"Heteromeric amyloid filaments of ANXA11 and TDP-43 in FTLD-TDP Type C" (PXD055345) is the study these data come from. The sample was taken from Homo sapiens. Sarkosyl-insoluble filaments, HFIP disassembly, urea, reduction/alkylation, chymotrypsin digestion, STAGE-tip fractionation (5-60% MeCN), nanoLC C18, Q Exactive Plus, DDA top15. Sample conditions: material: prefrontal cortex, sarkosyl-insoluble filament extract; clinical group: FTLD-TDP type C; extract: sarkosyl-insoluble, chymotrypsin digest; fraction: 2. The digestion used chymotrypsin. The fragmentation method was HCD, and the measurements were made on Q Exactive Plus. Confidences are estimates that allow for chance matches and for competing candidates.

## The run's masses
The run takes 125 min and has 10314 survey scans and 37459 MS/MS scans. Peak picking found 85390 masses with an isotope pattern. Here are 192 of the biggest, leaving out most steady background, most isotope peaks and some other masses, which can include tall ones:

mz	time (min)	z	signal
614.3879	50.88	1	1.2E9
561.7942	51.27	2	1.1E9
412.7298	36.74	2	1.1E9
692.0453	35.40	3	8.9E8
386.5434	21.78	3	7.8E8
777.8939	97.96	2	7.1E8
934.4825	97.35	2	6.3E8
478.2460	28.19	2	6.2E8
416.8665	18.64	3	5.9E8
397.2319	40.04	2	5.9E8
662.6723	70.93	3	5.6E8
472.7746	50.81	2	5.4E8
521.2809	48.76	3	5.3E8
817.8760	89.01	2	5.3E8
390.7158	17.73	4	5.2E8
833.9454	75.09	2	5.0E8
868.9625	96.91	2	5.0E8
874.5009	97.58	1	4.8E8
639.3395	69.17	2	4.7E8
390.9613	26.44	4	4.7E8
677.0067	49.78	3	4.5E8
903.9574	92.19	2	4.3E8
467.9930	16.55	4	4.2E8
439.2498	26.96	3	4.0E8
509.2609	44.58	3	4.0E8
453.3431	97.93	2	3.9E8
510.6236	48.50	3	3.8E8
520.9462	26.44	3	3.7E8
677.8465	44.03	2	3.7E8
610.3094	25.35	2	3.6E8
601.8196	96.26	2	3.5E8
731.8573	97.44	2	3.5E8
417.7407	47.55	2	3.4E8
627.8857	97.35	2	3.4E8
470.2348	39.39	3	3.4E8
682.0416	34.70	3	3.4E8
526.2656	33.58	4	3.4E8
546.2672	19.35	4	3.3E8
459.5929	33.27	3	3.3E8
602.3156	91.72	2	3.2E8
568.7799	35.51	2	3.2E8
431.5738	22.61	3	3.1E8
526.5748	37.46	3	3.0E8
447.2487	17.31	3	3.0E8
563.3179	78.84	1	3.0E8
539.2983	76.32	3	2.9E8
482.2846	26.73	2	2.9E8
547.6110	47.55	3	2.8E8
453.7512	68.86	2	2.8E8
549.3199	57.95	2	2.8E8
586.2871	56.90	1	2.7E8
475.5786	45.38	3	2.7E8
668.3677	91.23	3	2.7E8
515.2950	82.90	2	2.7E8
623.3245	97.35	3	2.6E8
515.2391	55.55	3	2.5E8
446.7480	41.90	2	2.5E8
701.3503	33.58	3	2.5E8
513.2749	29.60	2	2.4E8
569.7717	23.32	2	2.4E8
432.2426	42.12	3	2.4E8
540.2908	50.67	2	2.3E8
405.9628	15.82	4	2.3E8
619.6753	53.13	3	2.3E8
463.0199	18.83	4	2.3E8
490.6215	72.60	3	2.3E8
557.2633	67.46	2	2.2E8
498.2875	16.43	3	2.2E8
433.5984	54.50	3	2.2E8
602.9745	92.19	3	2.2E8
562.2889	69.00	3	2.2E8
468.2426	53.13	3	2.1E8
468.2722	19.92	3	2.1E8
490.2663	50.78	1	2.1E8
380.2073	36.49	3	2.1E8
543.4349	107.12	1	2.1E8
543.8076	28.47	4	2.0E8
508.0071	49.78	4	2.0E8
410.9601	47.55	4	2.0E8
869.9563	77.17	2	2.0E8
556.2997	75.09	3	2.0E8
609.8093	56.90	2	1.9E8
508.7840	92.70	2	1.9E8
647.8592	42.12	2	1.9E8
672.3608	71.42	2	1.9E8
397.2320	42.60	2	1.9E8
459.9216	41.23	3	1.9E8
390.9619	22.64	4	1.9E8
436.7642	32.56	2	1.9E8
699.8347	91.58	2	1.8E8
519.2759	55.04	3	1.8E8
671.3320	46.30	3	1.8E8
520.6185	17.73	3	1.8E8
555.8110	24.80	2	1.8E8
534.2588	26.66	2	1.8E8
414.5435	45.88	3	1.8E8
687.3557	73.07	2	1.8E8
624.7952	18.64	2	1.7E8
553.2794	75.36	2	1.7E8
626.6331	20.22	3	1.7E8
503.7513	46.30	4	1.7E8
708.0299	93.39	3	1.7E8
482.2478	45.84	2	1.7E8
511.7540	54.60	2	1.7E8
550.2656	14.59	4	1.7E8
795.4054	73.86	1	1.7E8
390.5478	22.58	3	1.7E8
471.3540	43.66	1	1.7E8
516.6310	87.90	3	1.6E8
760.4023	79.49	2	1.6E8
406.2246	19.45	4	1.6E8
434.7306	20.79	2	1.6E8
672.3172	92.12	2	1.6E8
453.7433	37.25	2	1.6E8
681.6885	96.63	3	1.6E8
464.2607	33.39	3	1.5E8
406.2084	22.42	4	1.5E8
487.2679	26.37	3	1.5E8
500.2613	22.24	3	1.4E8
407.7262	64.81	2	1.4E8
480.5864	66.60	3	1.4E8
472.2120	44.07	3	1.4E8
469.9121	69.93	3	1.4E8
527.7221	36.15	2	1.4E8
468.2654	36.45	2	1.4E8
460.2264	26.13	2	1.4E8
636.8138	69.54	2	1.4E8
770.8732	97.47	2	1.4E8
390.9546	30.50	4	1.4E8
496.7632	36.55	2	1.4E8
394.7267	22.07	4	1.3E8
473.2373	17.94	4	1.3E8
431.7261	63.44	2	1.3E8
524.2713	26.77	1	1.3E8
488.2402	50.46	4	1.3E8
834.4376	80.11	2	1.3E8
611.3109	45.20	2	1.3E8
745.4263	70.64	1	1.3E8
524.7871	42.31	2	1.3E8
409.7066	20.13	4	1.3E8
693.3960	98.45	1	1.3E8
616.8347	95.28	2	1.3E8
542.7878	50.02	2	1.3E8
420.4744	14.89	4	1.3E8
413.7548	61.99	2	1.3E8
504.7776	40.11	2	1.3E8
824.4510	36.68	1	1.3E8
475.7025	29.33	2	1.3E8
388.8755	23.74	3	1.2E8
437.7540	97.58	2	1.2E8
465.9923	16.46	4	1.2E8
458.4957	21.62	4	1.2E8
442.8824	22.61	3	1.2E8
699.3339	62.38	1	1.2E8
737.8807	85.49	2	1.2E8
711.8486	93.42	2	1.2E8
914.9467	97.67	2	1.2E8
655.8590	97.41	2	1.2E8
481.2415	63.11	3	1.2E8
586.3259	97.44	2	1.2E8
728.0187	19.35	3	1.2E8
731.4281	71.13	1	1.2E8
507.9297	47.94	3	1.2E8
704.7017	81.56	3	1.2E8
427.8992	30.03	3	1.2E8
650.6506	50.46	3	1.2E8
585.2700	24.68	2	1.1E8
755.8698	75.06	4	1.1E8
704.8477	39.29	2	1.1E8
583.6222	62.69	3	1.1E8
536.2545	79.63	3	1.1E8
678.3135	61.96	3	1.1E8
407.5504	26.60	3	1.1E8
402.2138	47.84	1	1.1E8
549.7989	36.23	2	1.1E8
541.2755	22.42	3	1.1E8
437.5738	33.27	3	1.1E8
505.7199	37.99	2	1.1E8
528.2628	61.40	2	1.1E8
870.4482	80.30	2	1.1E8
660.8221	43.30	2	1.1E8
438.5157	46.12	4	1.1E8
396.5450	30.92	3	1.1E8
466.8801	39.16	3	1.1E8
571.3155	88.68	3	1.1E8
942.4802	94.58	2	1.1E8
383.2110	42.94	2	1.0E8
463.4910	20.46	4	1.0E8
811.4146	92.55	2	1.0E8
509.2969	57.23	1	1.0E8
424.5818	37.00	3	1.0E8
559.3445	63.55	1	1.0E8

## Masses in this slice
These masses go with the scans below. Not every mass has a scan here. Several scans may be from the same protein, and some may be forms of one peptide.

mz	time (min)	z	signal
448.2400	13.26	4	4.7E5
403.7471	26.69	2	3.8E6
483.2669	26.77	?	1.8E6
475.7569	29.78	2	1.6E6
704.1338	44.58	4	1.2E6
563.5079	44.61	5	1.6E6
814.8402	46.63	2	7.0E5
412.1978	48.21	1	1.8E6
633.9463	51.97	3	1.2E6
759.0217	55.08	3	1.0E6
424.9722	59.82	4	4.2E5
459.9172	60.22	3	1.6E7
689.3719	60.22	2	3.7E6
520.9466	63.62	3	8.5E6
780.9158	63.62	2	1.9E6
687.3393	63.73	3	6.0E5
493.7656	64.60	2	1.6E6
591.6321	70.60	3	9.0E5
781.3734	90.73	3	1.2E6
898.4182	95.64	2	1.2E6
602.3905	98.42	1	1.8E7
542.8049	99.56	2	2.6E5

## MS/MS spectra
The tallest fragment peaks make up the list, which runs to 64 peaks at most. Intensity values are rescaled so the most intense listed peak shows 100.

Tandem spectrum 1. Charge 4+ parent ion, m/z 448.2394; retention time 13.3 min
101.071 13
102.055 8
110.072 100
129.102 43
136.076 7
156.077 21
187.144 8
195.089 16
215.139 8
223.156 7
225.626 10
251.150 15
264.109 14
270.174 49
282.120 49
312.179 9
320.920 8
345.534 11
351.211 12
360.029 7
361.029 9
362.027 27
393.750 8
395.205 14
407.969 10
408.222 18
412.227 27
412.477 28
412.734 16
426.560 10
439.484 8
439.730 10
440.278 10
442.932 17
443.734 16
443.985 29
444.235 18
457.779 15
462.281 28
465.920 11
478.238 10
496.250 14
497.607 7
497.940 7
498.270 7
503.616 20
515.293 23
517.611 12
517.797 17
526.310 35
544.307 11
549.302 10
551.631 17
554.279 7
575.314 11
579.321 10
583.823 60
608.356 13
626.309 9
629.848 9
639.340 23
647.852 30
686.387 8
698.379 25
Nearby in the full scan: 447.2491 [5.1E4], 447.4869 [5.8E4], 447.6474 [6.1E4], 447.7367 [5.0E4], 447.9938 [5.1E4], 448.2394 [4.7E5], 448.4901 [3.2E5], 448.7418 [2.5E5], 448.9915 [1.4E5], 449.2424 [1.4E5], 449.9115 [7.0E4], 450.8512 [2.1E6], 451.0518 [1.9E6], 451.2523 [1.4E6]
Matched peaks: 156.077 [y(1)]; 312.179 [y(2)]; 440.278 [y(3)]; 270.174 [y(4)(2+)]; 462.281 [y(7)(2+)]; 526.310 [y(8)(2+)]; 351.211 [y(8)(3+)]; 583.823 [y(9)(2+)]; 647.852 [y(10)(2+)]; 698.379 [y(11)(2+)]; 465.920 [y(11)(3+)]; 503.616 [y(12)(3+)]; 549.302 [y(13)(3+)]; 412.227 [y(13)(4+)]; 282.120 [b(3)]; 395.205 [b(4)]; 496.250 [b(5)]; 626.309 [b(11)(2+)]; 517.797 [y(8)-NH3(2+)]; 575.314 [y(9)-NH3(2+)]; 639.340 [y(10)-NH3(2+)]; 264.109 [b(3)-H2O]; 478.238 [b(5)-H2O]; 443.734 [prec-H2O(4+)]; 443.985 [prec-NH3(4+)]; 187.144 [int. LT-CO]; 195.089 [int. GH]; 215.139 [int. LT]; 223.156 [int. HL-CO]; 251.150 [int. HL]; 101.071 [immonium Q]; 102.055 [immonium E]; 110.072 [immonium H]; 412.477 [y(13)(4+) M+1]; 444.235 [prec-NH3(4+) M+1]
Putative peptide: SGHLTQDQVREVKRH
Match confidence: 99%

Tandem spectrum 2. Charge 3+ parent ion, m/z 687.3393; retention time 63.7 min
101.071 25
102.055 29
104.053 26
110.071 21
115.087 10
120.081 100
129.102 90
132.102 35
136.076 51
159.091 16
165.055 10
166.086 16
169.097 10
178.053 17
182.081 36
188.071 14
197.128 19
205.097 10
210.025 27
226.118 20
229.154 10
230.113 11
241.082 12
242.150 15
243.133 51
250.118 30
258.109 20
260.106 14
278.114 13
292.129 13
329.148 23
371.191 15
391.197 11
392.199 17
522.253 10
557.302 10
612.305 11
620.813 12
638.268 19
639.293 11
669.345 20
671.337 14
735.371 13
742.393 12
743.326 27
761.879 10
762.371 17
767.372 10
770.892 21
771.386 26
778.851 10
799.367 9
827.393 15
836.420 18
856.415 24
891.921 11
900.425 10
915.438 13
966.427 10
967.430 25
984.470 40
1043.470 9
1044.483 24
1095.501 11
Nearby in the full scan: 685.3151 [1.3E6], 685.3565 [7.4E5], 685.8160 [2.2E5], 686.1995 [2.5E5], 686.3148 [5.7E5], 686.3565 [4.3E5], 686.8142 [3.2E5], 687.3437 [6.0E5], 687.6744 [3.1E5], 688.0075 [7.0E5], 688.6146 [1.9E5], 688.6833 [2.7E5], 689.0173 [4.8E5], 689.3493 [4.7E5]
Matched peaks: 132.102 [y(1)]; 743.326 [b(6)]; 856.415 [b(7)]; 984.470 [b(8)]; 620.813 [b(10)(2+)]; 671.337 [b(11)(2+)]; 735.371 [b(12)(2+)]; 770.892 [b(13)(2+)]; 836.420 [b(14)(2+)]; 900.425 [b(15)(2+)]; 243.133 [y(2)-H2O]; 371.191 [y(3)-H2O]; 967.430 [b(8)-NH3]; 612.305 [b(10)-NH3(2+)]; 761.879 [b(13)-H2O(2+)]; 762.371 [b(13)-NH3(2+)]; 827.393 [b(14)-H2O(2+)]; 891.921 [b(15)-NH3(2+)]; 101.071 [a(1)]; 102.055 [immonium E]; 104.053 [immonium M]
Putative peptide: QRAEEEIQKQTQAMQEL
Match confidence: 99%

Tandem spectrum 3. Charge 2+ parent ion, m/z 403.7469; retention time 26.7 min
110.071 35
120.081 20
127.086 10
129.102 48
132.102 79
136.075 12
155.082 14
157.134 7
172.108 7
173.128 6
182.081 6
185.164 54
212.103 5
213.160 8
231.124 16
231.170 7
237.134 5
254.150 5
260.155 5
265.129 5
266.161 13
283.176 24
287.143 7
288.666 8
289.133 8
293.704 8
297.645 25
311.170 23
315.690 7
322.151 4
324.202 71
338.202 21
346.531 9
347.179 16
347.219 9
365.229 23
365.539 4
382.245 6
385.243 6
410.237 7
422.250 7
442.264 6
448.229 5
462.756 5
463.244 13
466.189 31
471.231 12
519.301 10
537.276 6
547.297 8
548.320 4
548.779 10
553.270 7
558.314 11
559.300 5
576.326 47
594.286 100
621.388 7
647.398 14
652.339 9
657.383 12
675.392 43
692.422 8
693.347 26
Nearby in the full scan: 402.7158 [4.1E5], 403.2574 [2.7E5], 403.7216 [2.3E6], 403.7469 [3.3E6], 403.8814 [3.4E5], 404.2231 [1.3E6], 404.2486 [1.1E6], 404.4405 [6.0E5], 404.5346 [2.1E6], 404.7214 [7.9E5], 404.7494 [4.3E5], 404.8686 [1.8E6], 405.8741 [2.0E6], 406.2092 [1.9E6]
Matched peaks: 132.102 [y(1)]; 231.170 [y(2)]; 385.243 [y(4)]; 442.264 [y(5)]; 266.161 [b(2)]; 365.229 [b(3)]; 422.250 [b(4)]; 519.301 [b(5)]; 260.155 [b(5)(2+)]; 576.326 [b(6)]; 288.666 [b(6)(2+)]; 675.392 [b(7)]; 338.202 [b(7)(2+)]; 213.160 [y(2)-H2O]; 347.219 [b(3)-H2O]; 558.314 [b(6)-H2O]; 559.300 [b(6)-NH3]; 657.383 [b(7)-H2O]; 647.398 [a(7)]; 212.103 [int. GPG]; 254.150 [int. VGP]; 311.170 [int. VGPG]; 110.071 [immonium H]
Putative peptide: KHVGPGVL
Match confidence: 99%

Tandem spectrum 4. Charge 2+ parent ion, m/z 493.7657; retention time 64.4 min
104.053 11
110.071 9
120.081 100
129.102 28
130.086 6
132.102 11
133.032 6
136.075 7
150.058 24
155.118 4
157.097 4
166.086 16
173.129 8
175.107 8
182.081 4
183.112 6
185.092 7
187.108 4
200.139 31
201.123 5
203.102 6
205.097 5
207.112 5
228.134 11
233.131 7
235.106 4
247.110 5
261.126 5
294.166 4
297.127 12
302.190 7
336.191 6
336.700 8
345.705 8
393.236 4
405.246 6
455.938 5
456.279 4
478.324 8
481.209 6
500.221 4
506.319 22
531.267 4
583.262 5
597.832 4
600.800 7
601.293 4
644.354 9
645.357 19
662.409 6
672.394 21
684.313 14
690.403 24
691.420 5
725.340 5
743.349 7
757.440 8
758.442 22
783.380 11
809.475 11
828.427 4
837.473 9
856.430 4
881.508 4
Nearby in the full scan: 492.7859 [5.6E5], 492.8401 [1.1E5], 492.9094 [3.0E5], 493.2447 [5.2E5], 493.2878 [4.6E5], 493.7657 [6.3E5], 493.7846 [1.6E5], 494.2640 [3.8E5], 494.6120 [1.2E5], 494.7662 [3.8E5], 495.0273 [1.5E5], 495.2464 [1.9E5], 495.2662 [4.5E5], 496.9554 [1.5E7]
Matched peaks: 150.058 [y(1)]; 297.127 [y(2)]; 481.209 [y(4)]; 294.166 [b(2)]; 393.236 [b(3)]; 506.319 [b(4)]; 302.190 [b(5)(2+)]; 690.403 [b(6)]; 345.705 [b(6)(2+)]; 837.473 [b(7)]; 672.394 [b(6)-H2O]; 336.700 [b(6)-H2O(2+)]; 478.324 [a(4)]; 662.409 [a(6)]; 809.475 [a(7)]; 157.097 [int. PS-CO]; 185.092 [int. PS]; 207.112 [int. SF-CO]; 235.106 [int. SF]; 104.053 [immonium M]; 110.071 [immonium H]; 120.081 [immonium F]
Putative peptide: HRVIPSFM
Match confidence: 99%

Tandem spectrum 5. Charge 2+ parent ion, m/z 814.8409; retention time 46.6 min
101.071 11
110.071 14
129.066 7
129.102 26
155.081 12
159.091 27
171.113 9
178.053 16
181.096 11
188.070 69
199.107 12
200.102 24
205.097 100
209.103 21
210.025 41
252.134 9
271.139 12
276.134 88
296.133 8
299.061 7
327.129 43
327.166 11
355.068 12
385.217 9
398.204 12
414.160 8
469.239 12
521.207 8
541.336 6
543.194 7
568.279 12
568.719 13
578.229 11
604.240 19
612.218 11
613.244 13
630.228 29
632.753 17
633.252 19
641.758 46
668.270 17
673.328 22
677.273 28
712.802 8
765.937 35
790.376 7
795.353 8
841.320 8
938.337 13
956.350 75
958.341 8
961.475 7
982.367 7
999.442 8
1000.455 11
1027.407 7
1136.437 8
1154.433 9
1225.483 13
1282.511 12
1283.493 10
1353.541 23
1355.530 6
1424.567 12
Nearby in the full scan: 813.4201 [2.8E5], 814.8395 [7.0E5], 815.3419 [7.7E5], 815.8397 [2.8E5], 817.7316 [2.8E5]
Matched peaks: 205.097 [y(1)]; 276.134 [y(2)]; 673.328 [y(7)]; 999.442 [y(11)]; 209.103 [b(2)]; 296.133 [b(3)]; 543.194 [b(5)]; 630.228 [b(6)]; 841.320 [b(9)]; 956.350 [b(10)]; 1154.433 [b(12)]; 1225.483 [b(13)]; 613.244 [b(13)(2+)]; 1282.511 [b(14)]; 641.758 [b(14)(2+)]; 1353.541 [b(15)]; 677.273 [b(15)(2+)]; 1424.567 [b(16)]; 712.802 [b(16)(2+)]; 612.218 [b(6)-H2O]; 938.337 [b(10)-H2O]; 1136.437 [b(12)-H2O]; 568.719 [b(12)-H2O(2+)]; 604.240 [b(13)-H2O(2+)]; 632.753 [b(14)-H2O(2+)]; 668.270 [b(15)-H2O(2+)]; 101.071 [int. AG-CO]; 129.066 [int. AG]; 155.081 [int. PG]; 171.113 [int. PT-CO]; 181.096 [int. PT-H2O]; 199.107 [int. PT]; 200.102 [int. AGA]; 271.139 [int. AGAA]; 327.129 [int. PGGD]; 327.166 [int. PTAG]; 398.204 [int. PTAGA]; 469.239 [int. PTAGAA]; 110.071 [immonium H]; 159.091 [immonium W]; 633.252 [b(14)-H2O(2+) M+1]
Putative peptide: AHSSC[Carbamidomethyl]SPGGDPTAGAAW
Match confidence: 99%

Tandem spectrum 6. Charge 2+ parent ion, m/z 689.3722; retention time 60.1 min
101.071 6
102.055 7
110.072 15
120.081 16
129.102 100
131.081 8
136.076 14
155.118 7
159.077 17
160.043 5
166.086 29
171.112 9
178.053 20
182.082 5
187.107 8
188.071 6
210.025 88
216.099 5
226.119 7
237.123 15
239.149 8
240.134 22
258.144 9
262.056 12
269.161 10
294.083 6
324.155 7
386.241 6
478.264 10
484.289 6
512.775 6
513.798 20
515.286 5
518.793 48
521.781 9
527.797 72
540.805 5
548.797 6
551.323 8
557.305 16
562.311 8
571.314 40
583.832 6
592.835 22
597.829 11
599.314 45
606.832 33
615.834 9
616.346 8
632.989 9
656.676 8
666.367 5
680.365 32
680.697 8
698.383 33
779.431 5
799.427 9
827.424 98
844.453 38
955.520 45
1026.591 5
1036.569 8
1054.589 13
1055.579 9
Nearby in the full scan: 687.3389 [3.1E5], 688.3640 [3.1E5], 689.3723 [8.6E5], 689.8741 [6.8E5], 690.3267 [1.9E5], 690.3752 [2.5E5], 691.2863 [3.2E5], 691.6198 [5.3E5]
Matched peaks: 166.086 [y(1)]; 237.123 [y(2)]; 324.155 [y(3)]; 551.323 [y(5)]; 680.365 [y(6)]; 779.431 [y(7)]; 484.289 [b(4)]; 599.314 [b(5)]; 698.383 [b(6)]; 827.424 [b(7)]; 955.520 [b(8)]; 478.264 [b(8)(2+)]; 1054.589 [b(9)]; 527.797 [b(9)(2+)]; 571.314 [b(10)(2+)]; 606.832 [b(11)(2+)]; 239.149 [b(2)-NH3]; 1036.569 [b(9)-H2O]; 518.793 [b(9)-H2O(2+)]; 562.311 [b(10)-H2O(2+)]; 597.829 [b(11)-H2O(2+)]; 799.427 [a(7)]; 1026.591 [a(9)]; 131.081 [int. SA-CO]; 159.077 [int. SA]; 187.107 [int. VS]; 240.134 [int. EK-H2O]; 258.144 [int. EK]; 386.241 [int. KVSA]; 102.055 [immonium E]; 120.081 [immonium F]
Putative peptide: VREVDVEKVSAF
Match confidence: 99%

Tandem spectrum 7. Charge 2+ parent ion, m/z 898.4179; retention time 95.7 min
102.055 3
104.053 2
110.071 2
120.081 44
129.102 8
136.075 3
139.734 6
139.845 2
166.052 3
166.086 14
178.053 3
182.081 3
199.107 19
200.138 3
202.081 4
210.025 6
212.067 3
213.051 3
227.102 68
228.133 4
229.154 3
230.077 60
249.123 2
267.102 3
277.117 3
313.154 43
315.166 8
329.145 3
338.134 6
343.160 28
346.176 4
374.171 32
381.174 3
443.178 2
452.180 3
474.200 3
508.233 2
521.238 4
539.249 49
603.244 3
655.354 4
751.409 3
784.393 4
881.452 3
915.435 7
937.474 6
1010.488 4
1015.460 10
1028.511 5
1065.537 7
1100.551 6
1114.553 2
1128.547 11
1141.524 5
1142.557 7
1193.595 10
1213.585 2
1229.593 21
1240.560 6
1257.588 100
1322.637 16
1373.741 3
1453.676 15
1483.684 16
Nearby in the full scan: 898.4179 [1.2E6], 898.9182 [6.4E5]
Matched peaks: 166.086 [y(1)]; 313.154 [y(2)]; 539.249 [y(4)]; 937.474 [y(7)]; 1065.537 [y(8)]; 1193.595 [y(9)]; 1322.637 [y(10)]; 1453.676 [y(11)]; 230.077 [b(2)]; 343.160 [b(3)]; 474.200 [b(4)]; 603.244 [b(5)]; 1015.460 [b(8)]; 508.233 [b(8)(2+)]; 1128.547 [b(9)]; 1257.588 [b(10)]; 1483.684 [b(12)]; 521.238 [y(4)-H2O]; 212.067 [b(2)-H2O]; 213.051 [b(2)-NH3]; 1240.560 [b(10)-NH3]; 202.081 [a(2)]; 315.166 [a(3)]; 1100.551 [a(9)]; 1229.593 [a(10)]; 199.107 [int. EP-CO]; 200.138 [int. NI-CO]; 227.102 [int. EP]; 228.133 [int. NI]; 249.123 [int. EF-CO]; 277.117 [int. EF]; 374.171 [int. IME]; 102.055 [immonium E]; 104.053 [immonium M]; 120.081 [immonium F]
Putative peptide: DNIMEQQRLEPEFF
Match confidence: 99%

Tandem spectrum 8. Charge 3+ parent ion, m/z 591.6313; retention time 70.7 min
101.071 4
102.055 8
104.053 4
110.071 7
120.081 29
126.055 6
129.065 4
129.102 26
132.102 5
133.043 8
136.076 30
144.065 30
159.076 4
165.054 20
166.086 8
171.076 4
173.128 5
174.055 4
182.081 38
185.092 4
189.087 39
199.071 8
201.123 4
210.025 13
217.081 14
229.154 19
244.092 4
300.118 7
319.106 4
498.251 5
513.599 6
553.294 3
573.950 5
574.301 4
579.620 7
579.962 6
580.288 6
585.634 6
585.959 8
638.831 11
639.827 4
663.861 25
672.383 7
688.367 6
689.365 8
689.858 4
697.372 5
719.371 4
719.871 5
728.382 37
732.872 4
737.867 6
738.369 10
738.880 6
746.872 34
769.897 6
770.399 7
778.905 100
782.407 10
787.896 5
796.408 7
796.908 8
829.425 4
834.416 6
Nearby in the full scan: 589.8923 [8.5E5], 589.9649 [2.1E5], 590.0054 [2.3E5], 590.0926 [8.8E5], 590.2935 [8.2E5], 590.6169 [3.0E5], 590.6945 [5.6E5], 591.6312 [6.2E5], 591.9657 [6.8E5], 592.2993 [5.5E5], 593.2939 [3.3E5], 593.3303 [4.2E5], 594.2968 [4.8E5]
Matched peaks: 182.081 [y(1)]; 663.861 [y(10)(2+)]; 728.382 [y(11)(2+)]; 778.905 [y(12)(2+)]; 829.425 [y(13)(2+)]; 217.081 [b(2)]; 746.872 [b(12)(2+)]; 796.408 [b(13)(2+)]; 719.371 [y(11)-H2O(2+)]; 719.871 [y(11)-NH3(2+)]; 769.897 [y(12)-H2O(2+)]; 770.399 [y(12)-NH3(2+)]; 199.071 [b(2)-H2O]; 300.118 [b(3)-H2O]; 737.867 [b(12)-H2O(2+)]; 787.896 [b(13)-NH3(2+)]; 189.087 [a(2)]; 585.959 [prec-NH3(3+)]; 102.055 [immonium E]; 120.081 [immonium F]; 136.076 [immonium Y]; 738.369 [b(12)-H2O(2+) M+1]; 796.908 [b(13)(2+) M+1]
Putative peptide: DTTESKLRREFEVY
Match confidence: 90%

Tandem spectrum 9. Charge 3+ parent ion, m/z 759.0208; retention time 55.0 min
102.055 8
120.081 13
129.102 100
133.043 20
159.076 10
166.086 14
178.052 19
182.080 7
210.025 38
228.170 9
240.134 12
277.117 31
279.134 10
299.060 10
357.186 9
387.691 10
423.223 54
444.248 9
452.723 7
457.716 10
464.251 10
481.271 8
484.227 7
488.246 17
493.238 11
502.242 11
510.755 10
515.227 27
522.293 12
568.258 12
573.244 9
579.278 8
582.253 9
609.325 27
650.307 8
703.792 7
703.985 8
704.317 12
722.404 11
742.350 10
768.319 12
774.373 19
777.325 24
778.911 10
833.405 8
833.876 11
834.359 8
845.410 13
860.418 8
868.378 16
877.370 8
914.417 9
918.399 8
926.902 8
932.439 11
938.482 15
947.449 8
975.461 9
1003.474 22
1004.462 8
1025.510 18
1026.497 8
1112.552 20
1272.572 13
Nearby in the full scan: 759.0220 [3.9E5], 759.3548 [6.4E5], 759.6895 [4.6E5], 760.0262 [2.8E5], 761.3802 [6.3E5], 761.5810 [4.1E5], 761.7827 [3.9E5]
Matched peaks: 166.086 [y(1)]; 423.223 [y(3)]; 522.293 [y(4)]; 609.325 [y(5)]; 722.404 [y(6)]; 938.482 [y(8)]; 1025.510 [y(9)]; 1112.552 [y(10)]; 1272.572 [y(11)]; 357.186 [b(3)]; 774.373 [b(7)]; 387.691 [b(7)(2+)]; 845.410 [b(8)]; 932.439 [b(9)]; 1003.474 [b(10)]; 502.242 [b(10)(2+)]; 582.253 [b(11)(2+)]; 777.325 [b(15)(2+)]; 833.876 [b(16)(2+)]; 877.370 [b(17)(2+)]; 277.117 [y(2)-H2O]; 742.350 [y(14)-H2O(2+)]; 914.417 [b(9)-H2O]; 457.716 [b(9)-H2O(2+)]; 493.238 [b(10)-H2O(2+)]; 573.244 [b(11)-H2O(2+)]; 703.792 [b(14)-H2O(2+)]; 768.319 [b(15)-H2O(2+)]; 868.378 [b(17)-H2O(2+)]; 918.399 [b(18)-NH3(2+)]; 102.055 [a(1)]; 159.076 [int. AS]; 228.170 [int. VK]; 120.081 [immonium F]; 133.043 [immonium C(cam)]
Putative peptide: [Acetyl]-SARKSSDASAC[Carbamidomethyl]SSSEISVKEF
Match confidence: 99%

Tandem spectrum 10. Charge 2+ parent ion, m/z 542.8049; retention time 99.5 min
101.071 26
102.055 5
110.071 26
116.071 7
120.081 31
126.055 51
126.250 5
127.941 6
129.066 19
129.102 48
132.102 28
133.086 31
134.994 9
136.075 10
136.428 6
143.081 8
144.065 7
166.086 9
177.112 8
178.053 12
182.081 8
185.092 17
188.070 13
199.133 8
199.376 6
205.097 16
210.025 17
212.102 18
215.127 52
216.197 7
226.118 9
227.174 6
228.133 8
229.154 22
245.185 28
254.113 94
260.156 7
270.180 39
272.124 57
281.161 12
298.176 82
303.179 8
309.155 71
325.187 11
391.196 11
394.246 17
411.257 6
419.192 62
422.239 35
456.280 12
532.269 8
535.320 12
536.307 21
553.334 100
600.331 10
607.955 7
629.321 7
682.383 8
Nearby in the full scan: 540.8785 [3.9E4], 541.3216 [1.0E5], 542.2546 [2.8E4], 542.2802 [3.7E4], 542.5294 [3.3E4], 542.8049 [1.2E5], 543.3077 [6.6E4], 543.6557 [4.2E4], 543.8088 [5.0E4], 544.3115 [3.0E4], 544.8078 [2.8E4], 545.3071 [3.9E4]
Matched peaks: 132.102 [y(1)]; 245.185 [y(2)]; 456.280 [y(4)]; 553.334 [y(5)]; 144.065 [b(1)]; 272.124 [b(2)]; 419.192 [b(3)]; 227.174 [y(2)-H2O]; 536.307 [y(5)-NH3]; 254.113 [b(2)-H2O]; 116.071 [a(1)]; 391.196 [a(3)]; 309.155 [int. PPN]; 325.187 [int. PNL]; 422.239 [int. LPPN]; 101.071 [immonium Q]; 120.081 [immonium F]
Putative peptide: [Acetyl]-TQFLPPNLL
Match confidence: 99%

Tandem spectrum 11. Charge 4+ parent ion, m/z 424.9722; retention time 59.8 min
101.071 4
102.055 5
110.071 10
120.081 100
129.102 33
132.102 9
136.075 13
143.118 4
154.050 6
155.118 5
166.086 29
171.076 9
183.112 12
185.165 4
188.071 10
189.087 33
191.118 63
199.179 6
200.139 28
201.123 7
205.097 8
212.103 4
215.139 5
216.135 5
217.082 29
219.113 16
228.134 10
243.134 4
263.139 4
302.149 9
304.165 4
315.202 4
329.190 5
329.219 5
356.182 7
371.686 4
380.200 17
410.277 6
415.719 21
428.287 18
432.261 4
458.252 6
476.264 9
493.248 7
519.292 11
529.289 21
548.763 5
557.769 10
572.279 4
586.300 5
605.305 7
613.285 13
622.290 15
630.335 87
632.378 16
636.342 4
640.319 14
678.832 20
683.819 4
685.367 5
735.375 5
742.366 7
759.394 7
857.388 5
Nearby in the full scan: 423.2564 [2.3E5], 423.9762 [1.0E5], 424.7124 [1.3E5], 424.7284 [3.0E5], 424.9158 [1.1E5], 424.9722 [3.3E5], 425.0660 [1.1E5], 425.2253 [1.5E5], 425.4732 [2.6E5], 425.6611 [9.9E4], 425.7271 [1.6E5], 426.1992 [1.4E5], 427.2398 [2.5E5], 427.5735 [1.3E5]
Matched peaks: 476.264 [y(4)]; 605.305 [y(5)]; 742.366 [y(6)]; 371.686 [y(6)(2+)]; 857.388 [y(7)]; 493.248 [y(8)(2+)]; 557.769 [y(9)(2+)]; 622.290 [y(10)(2+)]; 678.832 [y(11)(2+)]; 735.375 [y(12)(2+)]; 228.134 [b(2)]; 458.252 [y(4)-H2O]; 548.763 [y(9)-H2O(2+)]; 613.285 [y(10)-H2O(2+)]; 200.139 [a(2)]; 102.055 [immonium E]; 110.071 [immonium H]
Putative peptide: INLLEEKDHEAVRM
Match confidence: 99%

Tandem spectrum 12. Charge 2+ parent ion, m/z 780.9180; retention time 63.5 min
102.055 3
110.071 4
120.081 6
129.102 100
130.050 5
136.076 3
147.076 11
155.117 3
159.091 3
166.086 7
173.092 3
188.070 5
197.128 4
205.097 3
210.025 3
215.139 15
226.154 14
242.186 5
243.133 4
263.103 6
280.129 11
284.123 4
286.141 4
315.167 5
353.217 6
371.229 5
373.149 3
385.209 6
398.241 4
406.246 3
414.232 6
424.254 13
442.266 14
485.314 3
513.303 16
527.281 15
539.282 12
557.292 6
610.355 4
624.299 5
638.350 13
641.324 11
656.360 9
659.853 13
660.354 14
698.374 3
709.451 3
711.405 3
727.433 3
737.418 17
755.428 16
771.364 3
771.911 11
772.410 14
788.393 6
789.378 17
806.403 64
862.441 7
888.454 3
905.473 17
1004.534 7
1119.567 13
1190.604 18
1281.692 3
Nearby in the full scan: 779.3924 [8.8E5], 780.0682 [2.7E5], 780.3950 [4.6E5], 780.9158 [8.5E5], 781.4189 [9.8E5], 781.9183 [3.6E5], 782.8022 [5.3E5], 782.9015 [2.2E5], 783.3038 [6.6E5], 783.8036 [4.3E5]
Matched peaks: 166.086 [y(1)]; 280.129 [y(2)]; 806.403 [y(7)]; 905.473 [y(8)]; 1004.534 [y(9)]; 1119.567 [y(10)]; 1190.604 [y(11)]; 659.853 [y(12)(2+)]; 243.133 [b(2)]; 371.229 [b(3)]; 442.266 [b(4)]; 557.292 [b(5)]; 656.360 [b(6)]; 755.428 [b(7)]; 1281.692 [b(12)]; 698.374 [b(13)(2+)]; 263.103 [y(2)-NH3]; 788.393 [y(7)-H2O]; 789.378 [y(7)-NH3]; 353.217 [b(3)-H2O]; 424.254 [b(4)-H2O]; 539.282 [b(5)-H2O]; 638.350 [b(6)-H2O]; 737.418 [b(7)-H2O]; 102.055 [a(1)]; 215.139 [a(2)]; 727.433 [a(7)]; 771.911 [prec-H2O(2+)]; 772.410 [prec-NH3(2+)]; 173.092 [int. TA]; 197.128 [int. VP]; 226.154 [int. PK]; 242.186 [int. LK]; 286.141 [int. ADV]; 315.167 [int. KAD]; 385.209 [int. ADVV]; 398.241 [int. PKTA]; 414.232 [int. KADV]; 527.281 [int. PKTAE]; 641.324 [int. PKTAEN]; 120.081 [immonium F]; 660.354 [y(12)(2+) M+1]
Putative peptide: ELKADVVPKTAENF
Match confidence: 99%

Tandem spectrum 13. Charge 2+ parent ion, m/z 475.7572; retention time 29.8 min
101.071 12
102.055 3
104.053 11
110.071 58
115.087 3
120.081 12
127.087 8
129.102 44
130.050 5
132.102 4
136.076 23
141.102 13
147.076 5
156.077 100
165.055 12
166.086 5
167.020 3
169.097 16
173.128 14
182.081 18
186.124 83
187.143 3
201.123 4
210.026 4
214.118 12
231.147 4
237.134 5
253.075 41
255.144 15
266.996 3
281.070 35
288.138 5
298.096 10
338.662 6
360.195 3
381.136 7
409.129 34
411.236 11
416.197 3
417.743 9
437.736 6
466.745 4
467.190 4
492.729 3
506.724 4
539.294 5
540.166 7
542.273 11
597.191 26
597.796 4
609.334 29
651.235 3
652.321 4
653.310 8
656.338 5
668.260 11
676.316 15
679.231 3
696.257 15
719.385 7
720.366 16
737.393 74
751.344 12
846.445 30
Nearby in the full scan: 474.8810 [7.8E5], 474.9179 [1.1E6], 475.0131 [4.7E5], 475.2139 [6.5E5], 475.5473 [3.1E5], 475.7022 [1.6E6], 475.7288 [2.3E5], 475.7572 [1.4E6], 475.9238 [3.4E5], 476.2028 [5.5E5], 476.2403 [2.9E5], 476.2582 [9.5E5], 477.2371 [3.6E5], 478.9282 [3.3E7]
Matched peaks: 182.081 [y(1)]; 609.334 [y(5)]; 737.393 [y(6)]; 214.118 [b(2)]; 719.385 [y(6)-H2O]; 720.366 [y(6)-NH3]; 360.195 [y(6)-H2O(2+)]; 186.124 [a(2)]; 101.071 [immonium Q]; 136.076 [immonium Y]
Putative peptide: NVQGRTLY
Match confidence: 99%

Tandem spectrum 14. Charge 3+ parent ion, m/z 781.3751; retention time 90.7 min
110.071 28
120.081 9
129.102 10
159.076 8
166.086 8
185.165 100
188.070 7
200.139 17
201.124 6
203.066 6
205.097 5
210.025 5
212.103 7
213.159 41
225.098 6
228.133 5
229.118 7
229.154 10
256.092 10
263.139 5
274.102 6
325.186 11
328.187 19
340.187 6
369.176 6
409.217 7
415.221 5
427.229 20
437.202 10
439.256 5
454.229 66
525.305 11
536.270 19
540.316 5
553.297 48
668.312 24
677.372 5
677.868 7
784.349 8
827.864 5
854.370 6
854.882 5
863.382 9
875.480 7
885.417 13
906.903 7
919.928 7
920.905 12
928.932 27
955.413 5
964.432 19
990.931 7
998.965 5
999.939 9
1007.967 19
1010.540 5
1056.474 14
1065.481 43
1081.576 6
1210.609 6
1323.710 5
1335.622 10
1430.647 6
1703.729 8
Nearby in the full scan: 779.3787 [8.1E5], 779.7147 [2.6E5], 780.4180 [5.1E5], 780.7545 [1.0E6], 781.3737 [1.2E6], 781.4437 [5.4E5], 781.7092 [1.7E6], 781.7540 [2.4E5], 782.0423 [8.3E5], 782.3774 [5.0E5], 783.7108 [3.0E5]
Matched peaks: 427.229 [y(4)]; 540.316 [y(5)]; 1010.540 [y(9)]; 1081.576 [y(10)]; 1210.609 [y(11)]; 1323.710 [y(12)]; 885.417 [y(16)(2+)]; 928.932 [y(17)(2+)]; 1007.967 [y(19)(2+)]; 1065.481 [y(20)(2+)]; 213.159 [b(2)]; 328.187 [b(3)]; 415.221 [b(4)]; 409.217 [y(4)-H2O]; 919.928 [y(17)-H2O(2+)]; 998.965 [y(19)-H2O(2+)]; 1056.474 [y(20)-H2O(2+)]; 185.165 [a(2)]; 159.076 [int. SA]; 201.124 [int. LD-CO]; 203.066 [int. DS]; 225.098 [int. HS]; 229.118 [int. LD]; 256.092 [int. DSA-H2O]; 274.102 [int. DSA]; 110.071 [immonium H]
Putative peptide: VLDSASSEDDLEAARNELHSAL
Match confidence: 99%

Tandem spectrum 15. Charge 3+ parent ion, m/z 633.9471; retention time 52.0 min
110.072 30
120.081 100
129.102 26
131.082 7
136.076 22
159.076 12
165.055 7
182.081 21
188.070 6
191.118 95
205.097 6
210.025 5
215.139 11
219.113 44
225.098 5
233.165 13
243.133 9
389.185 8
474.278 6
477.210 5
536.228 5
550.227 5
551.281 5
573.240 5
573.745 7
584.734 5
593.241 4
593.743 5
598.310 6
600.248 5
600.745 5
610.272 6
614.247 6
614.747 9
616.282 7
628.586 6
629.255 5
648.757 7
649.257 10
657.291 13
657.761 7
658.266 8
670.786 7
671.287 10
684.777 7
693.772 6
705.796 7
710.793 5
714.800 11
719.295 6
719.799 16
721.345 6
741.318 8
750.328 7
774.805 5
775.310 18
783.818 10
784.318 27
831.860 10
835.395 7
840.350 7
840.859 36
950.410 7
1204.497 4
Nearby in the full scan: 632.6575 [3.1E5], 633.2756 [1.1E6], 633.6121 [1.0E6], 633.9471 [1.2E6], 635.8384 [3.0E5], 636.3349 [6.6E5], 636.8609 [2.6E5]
Matched peaks: 182.081 [y(1)]; 477.210 [y(4)]; 573.240 [y(9)(2+)]; 719.295 [y(11)(2+)]; 783.818 [y(12)(2+)]; 840.350 [y(13)(2+)]; 219.113 [b(2)]; 629.255 [y(10)-NH3(2+)]; 774.805 [y(12)-H2O(2+)]; 775.310 [y(12)-NH3(2+)]; 191.118 [a(2)]; 131.082 [int. SA-CO]; 159.076 [int. SA]; 215.139 [int. IE-CO]; 225.098 [int. HS]; 243.133 [int. IE]; 110.072 [immonium H]; 120.081 [immonium F]; 136.076 [immonium Y]; 573.745 [y(9)(2+) M+1]; 719.799 [y(11)(2+) M+1]; 784.318 [y(12)(2+) M+1]; 840.859 [y(13)(2+) M+1]
Putative peptide: AFIEYEHERDMHSAY with an M+2 precursor
Match confidence: 90%

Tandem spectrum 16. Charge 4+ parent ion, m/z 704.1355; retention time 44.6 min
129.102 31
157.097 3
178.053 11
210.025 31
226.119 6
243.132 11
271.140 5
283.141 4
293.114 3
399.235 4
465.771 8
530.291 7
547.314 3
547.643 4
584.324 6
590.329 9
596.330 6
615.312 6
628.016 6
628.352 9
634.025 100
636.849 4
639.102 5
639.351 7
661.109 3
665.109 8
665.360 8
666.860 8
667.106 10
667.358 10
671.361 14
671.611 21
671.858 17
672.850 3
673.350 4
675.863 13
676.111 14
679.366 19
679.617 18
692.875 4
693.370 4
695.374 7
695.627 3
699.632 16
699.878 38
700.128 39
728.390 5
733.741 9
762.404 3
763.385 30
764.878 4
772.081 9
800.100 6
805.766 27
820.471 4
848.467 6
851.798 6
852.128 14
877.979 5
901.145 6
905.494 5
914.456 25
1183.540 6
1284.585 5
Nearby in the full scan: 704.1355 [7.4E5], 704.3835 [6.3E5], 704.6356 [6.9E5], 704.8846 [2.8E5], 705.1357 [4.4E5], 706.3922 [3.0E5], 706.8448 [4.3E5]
Matched peaks: 465.771 [y(8)(2+)]; 530.291 [y(9)(2+)]; 634.025 [y(16)(3+)]; 733.741 [y(19)(3+)]; 772.081 [y(20)(3+)]; 805.766 [y(21)(3+)]; 848.467 [y(22)(3+)]; 665.109 [y(23)(4+)]; 905.494 [y(24)(3+)]; 679.366 [y(24)(4+)]; 157.097 [b(2)]; 271.140 [b(3)]; 399.235 [b(4)]; 615.312 [b(6)]; 728.390 [b(7)]; 914.456 [b(9)]; 877.979 [b(16)(2+)]; 851.798 [b(23)(3+)]; 243.132 [y(2)-H2O]; 129.102 [a(2)]; 699.632 [prec-H2O(4+)]; 699.878 [prec-NH3(4+)]; 665.360 [y(23)(4+) M+1]; 679.617 [y(24)(4+) M+1]; 700.128 [prec-NH3(4+) M+1]; 852.128 [b(23)(3+) M+1]
Putative peptide: VGNKTDLADKRQVSIEEGERKAKEL
Match confidence: 90%

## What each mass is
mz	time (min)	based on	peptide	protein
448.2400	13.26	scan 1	SGHLTQDQVREVKRH	DOCK3
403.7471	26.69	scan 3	KHVGPGVL	PPIF
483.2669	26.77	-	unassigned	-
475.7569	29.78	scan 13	NVQGRTLY	IBA57
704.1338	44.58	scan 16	VGNKTDLADKRQVSIEEGERKAKEL	RAB6A
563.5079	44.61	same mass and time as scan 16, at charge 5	VGNKTDLADKRQVSIEEGERKAKEL	RAB6A
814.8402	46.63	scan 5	AHSSC[Carbamidomethyl]SPGGDPTAGAAW	IBA57
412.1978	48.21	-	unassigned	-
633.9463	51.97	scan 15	AFIEYEHERDMHSAY with an M+2 precursor	SNRNP70
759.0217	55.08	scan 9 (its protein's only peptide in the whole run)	[Acetyl]-SARKSSDASAC[Carbamidomethyl]SSSEISVKEF	PRKACB (rests on one peptide)
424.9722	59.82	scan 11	INLLEEKDHEAVRM	ARL15
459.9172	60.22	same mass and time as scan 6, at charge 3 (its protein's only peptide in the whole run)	VREVDVEKVSAF	GNAQ (rests on one peptide)
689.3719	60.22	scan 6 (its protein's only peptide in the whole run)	VREVDVEKVSAF	GNAQ (rests on one peptide)
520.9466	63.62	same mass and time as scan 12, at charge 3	ELKADVVPKTAENF	PPIF
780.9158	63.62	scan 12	ELKADVVPKTAENF	PPIF
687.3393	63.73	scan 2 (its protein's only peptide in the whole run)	QRAEEEIQKQTQAMQEL	GIMAP4 (rests on one peptide)
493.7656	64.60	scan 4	HRVIPSFM	PPIF
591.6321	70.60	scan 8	DTTESKLRREFEVY	SNRNP70
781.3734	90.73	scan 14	VLDSASSEDDLEAARNELHSAL	ARL15
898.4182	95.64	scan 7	DNIMEQQRLEPEFF	DOCK3
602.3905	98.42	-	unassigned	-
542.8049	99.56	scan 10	[Acetyl]-TQFLPPNLL	SNRNP70

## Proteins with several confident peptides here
- Scans 1 and 7: 2 peptides of Dedicator of cytokinesis protein 3 (DOCK3, Q8IZD9). These scans cover residues 131-145 and 1342-1355 of its 2030 residues.
- Scans 3, 4 and 12: 3 peptides of Peptidyl-prolyl cis-trans isomerase F, mitochondrial (PPIF, P30405). These scans cover residues 65-78, 96-103 and 133-140 of its 207 residues.
- Scans 5 and 13: 2 peptides of Iron-sulfur cluster assembly factor IBA57, mitochondrial (IBA57, Q5T440). These scans cover residues 32-48 and 101-108 of its 356 residues.
- Scans 8, 10 and 15: 3 peptides of U1 small nuclear ribonucleoprotein 70 kDa (SNRNP70, P08621). These scans cover residues 2-10, 113-126 and 147-161 of its 437 residues.
- Scans 11 and 14: 2 peptides of ADP-ribosylation factor-like protein 15 (ARL15, Q9NXU5). These scans cover residues 106-127 and 191-204 of its 204 residues.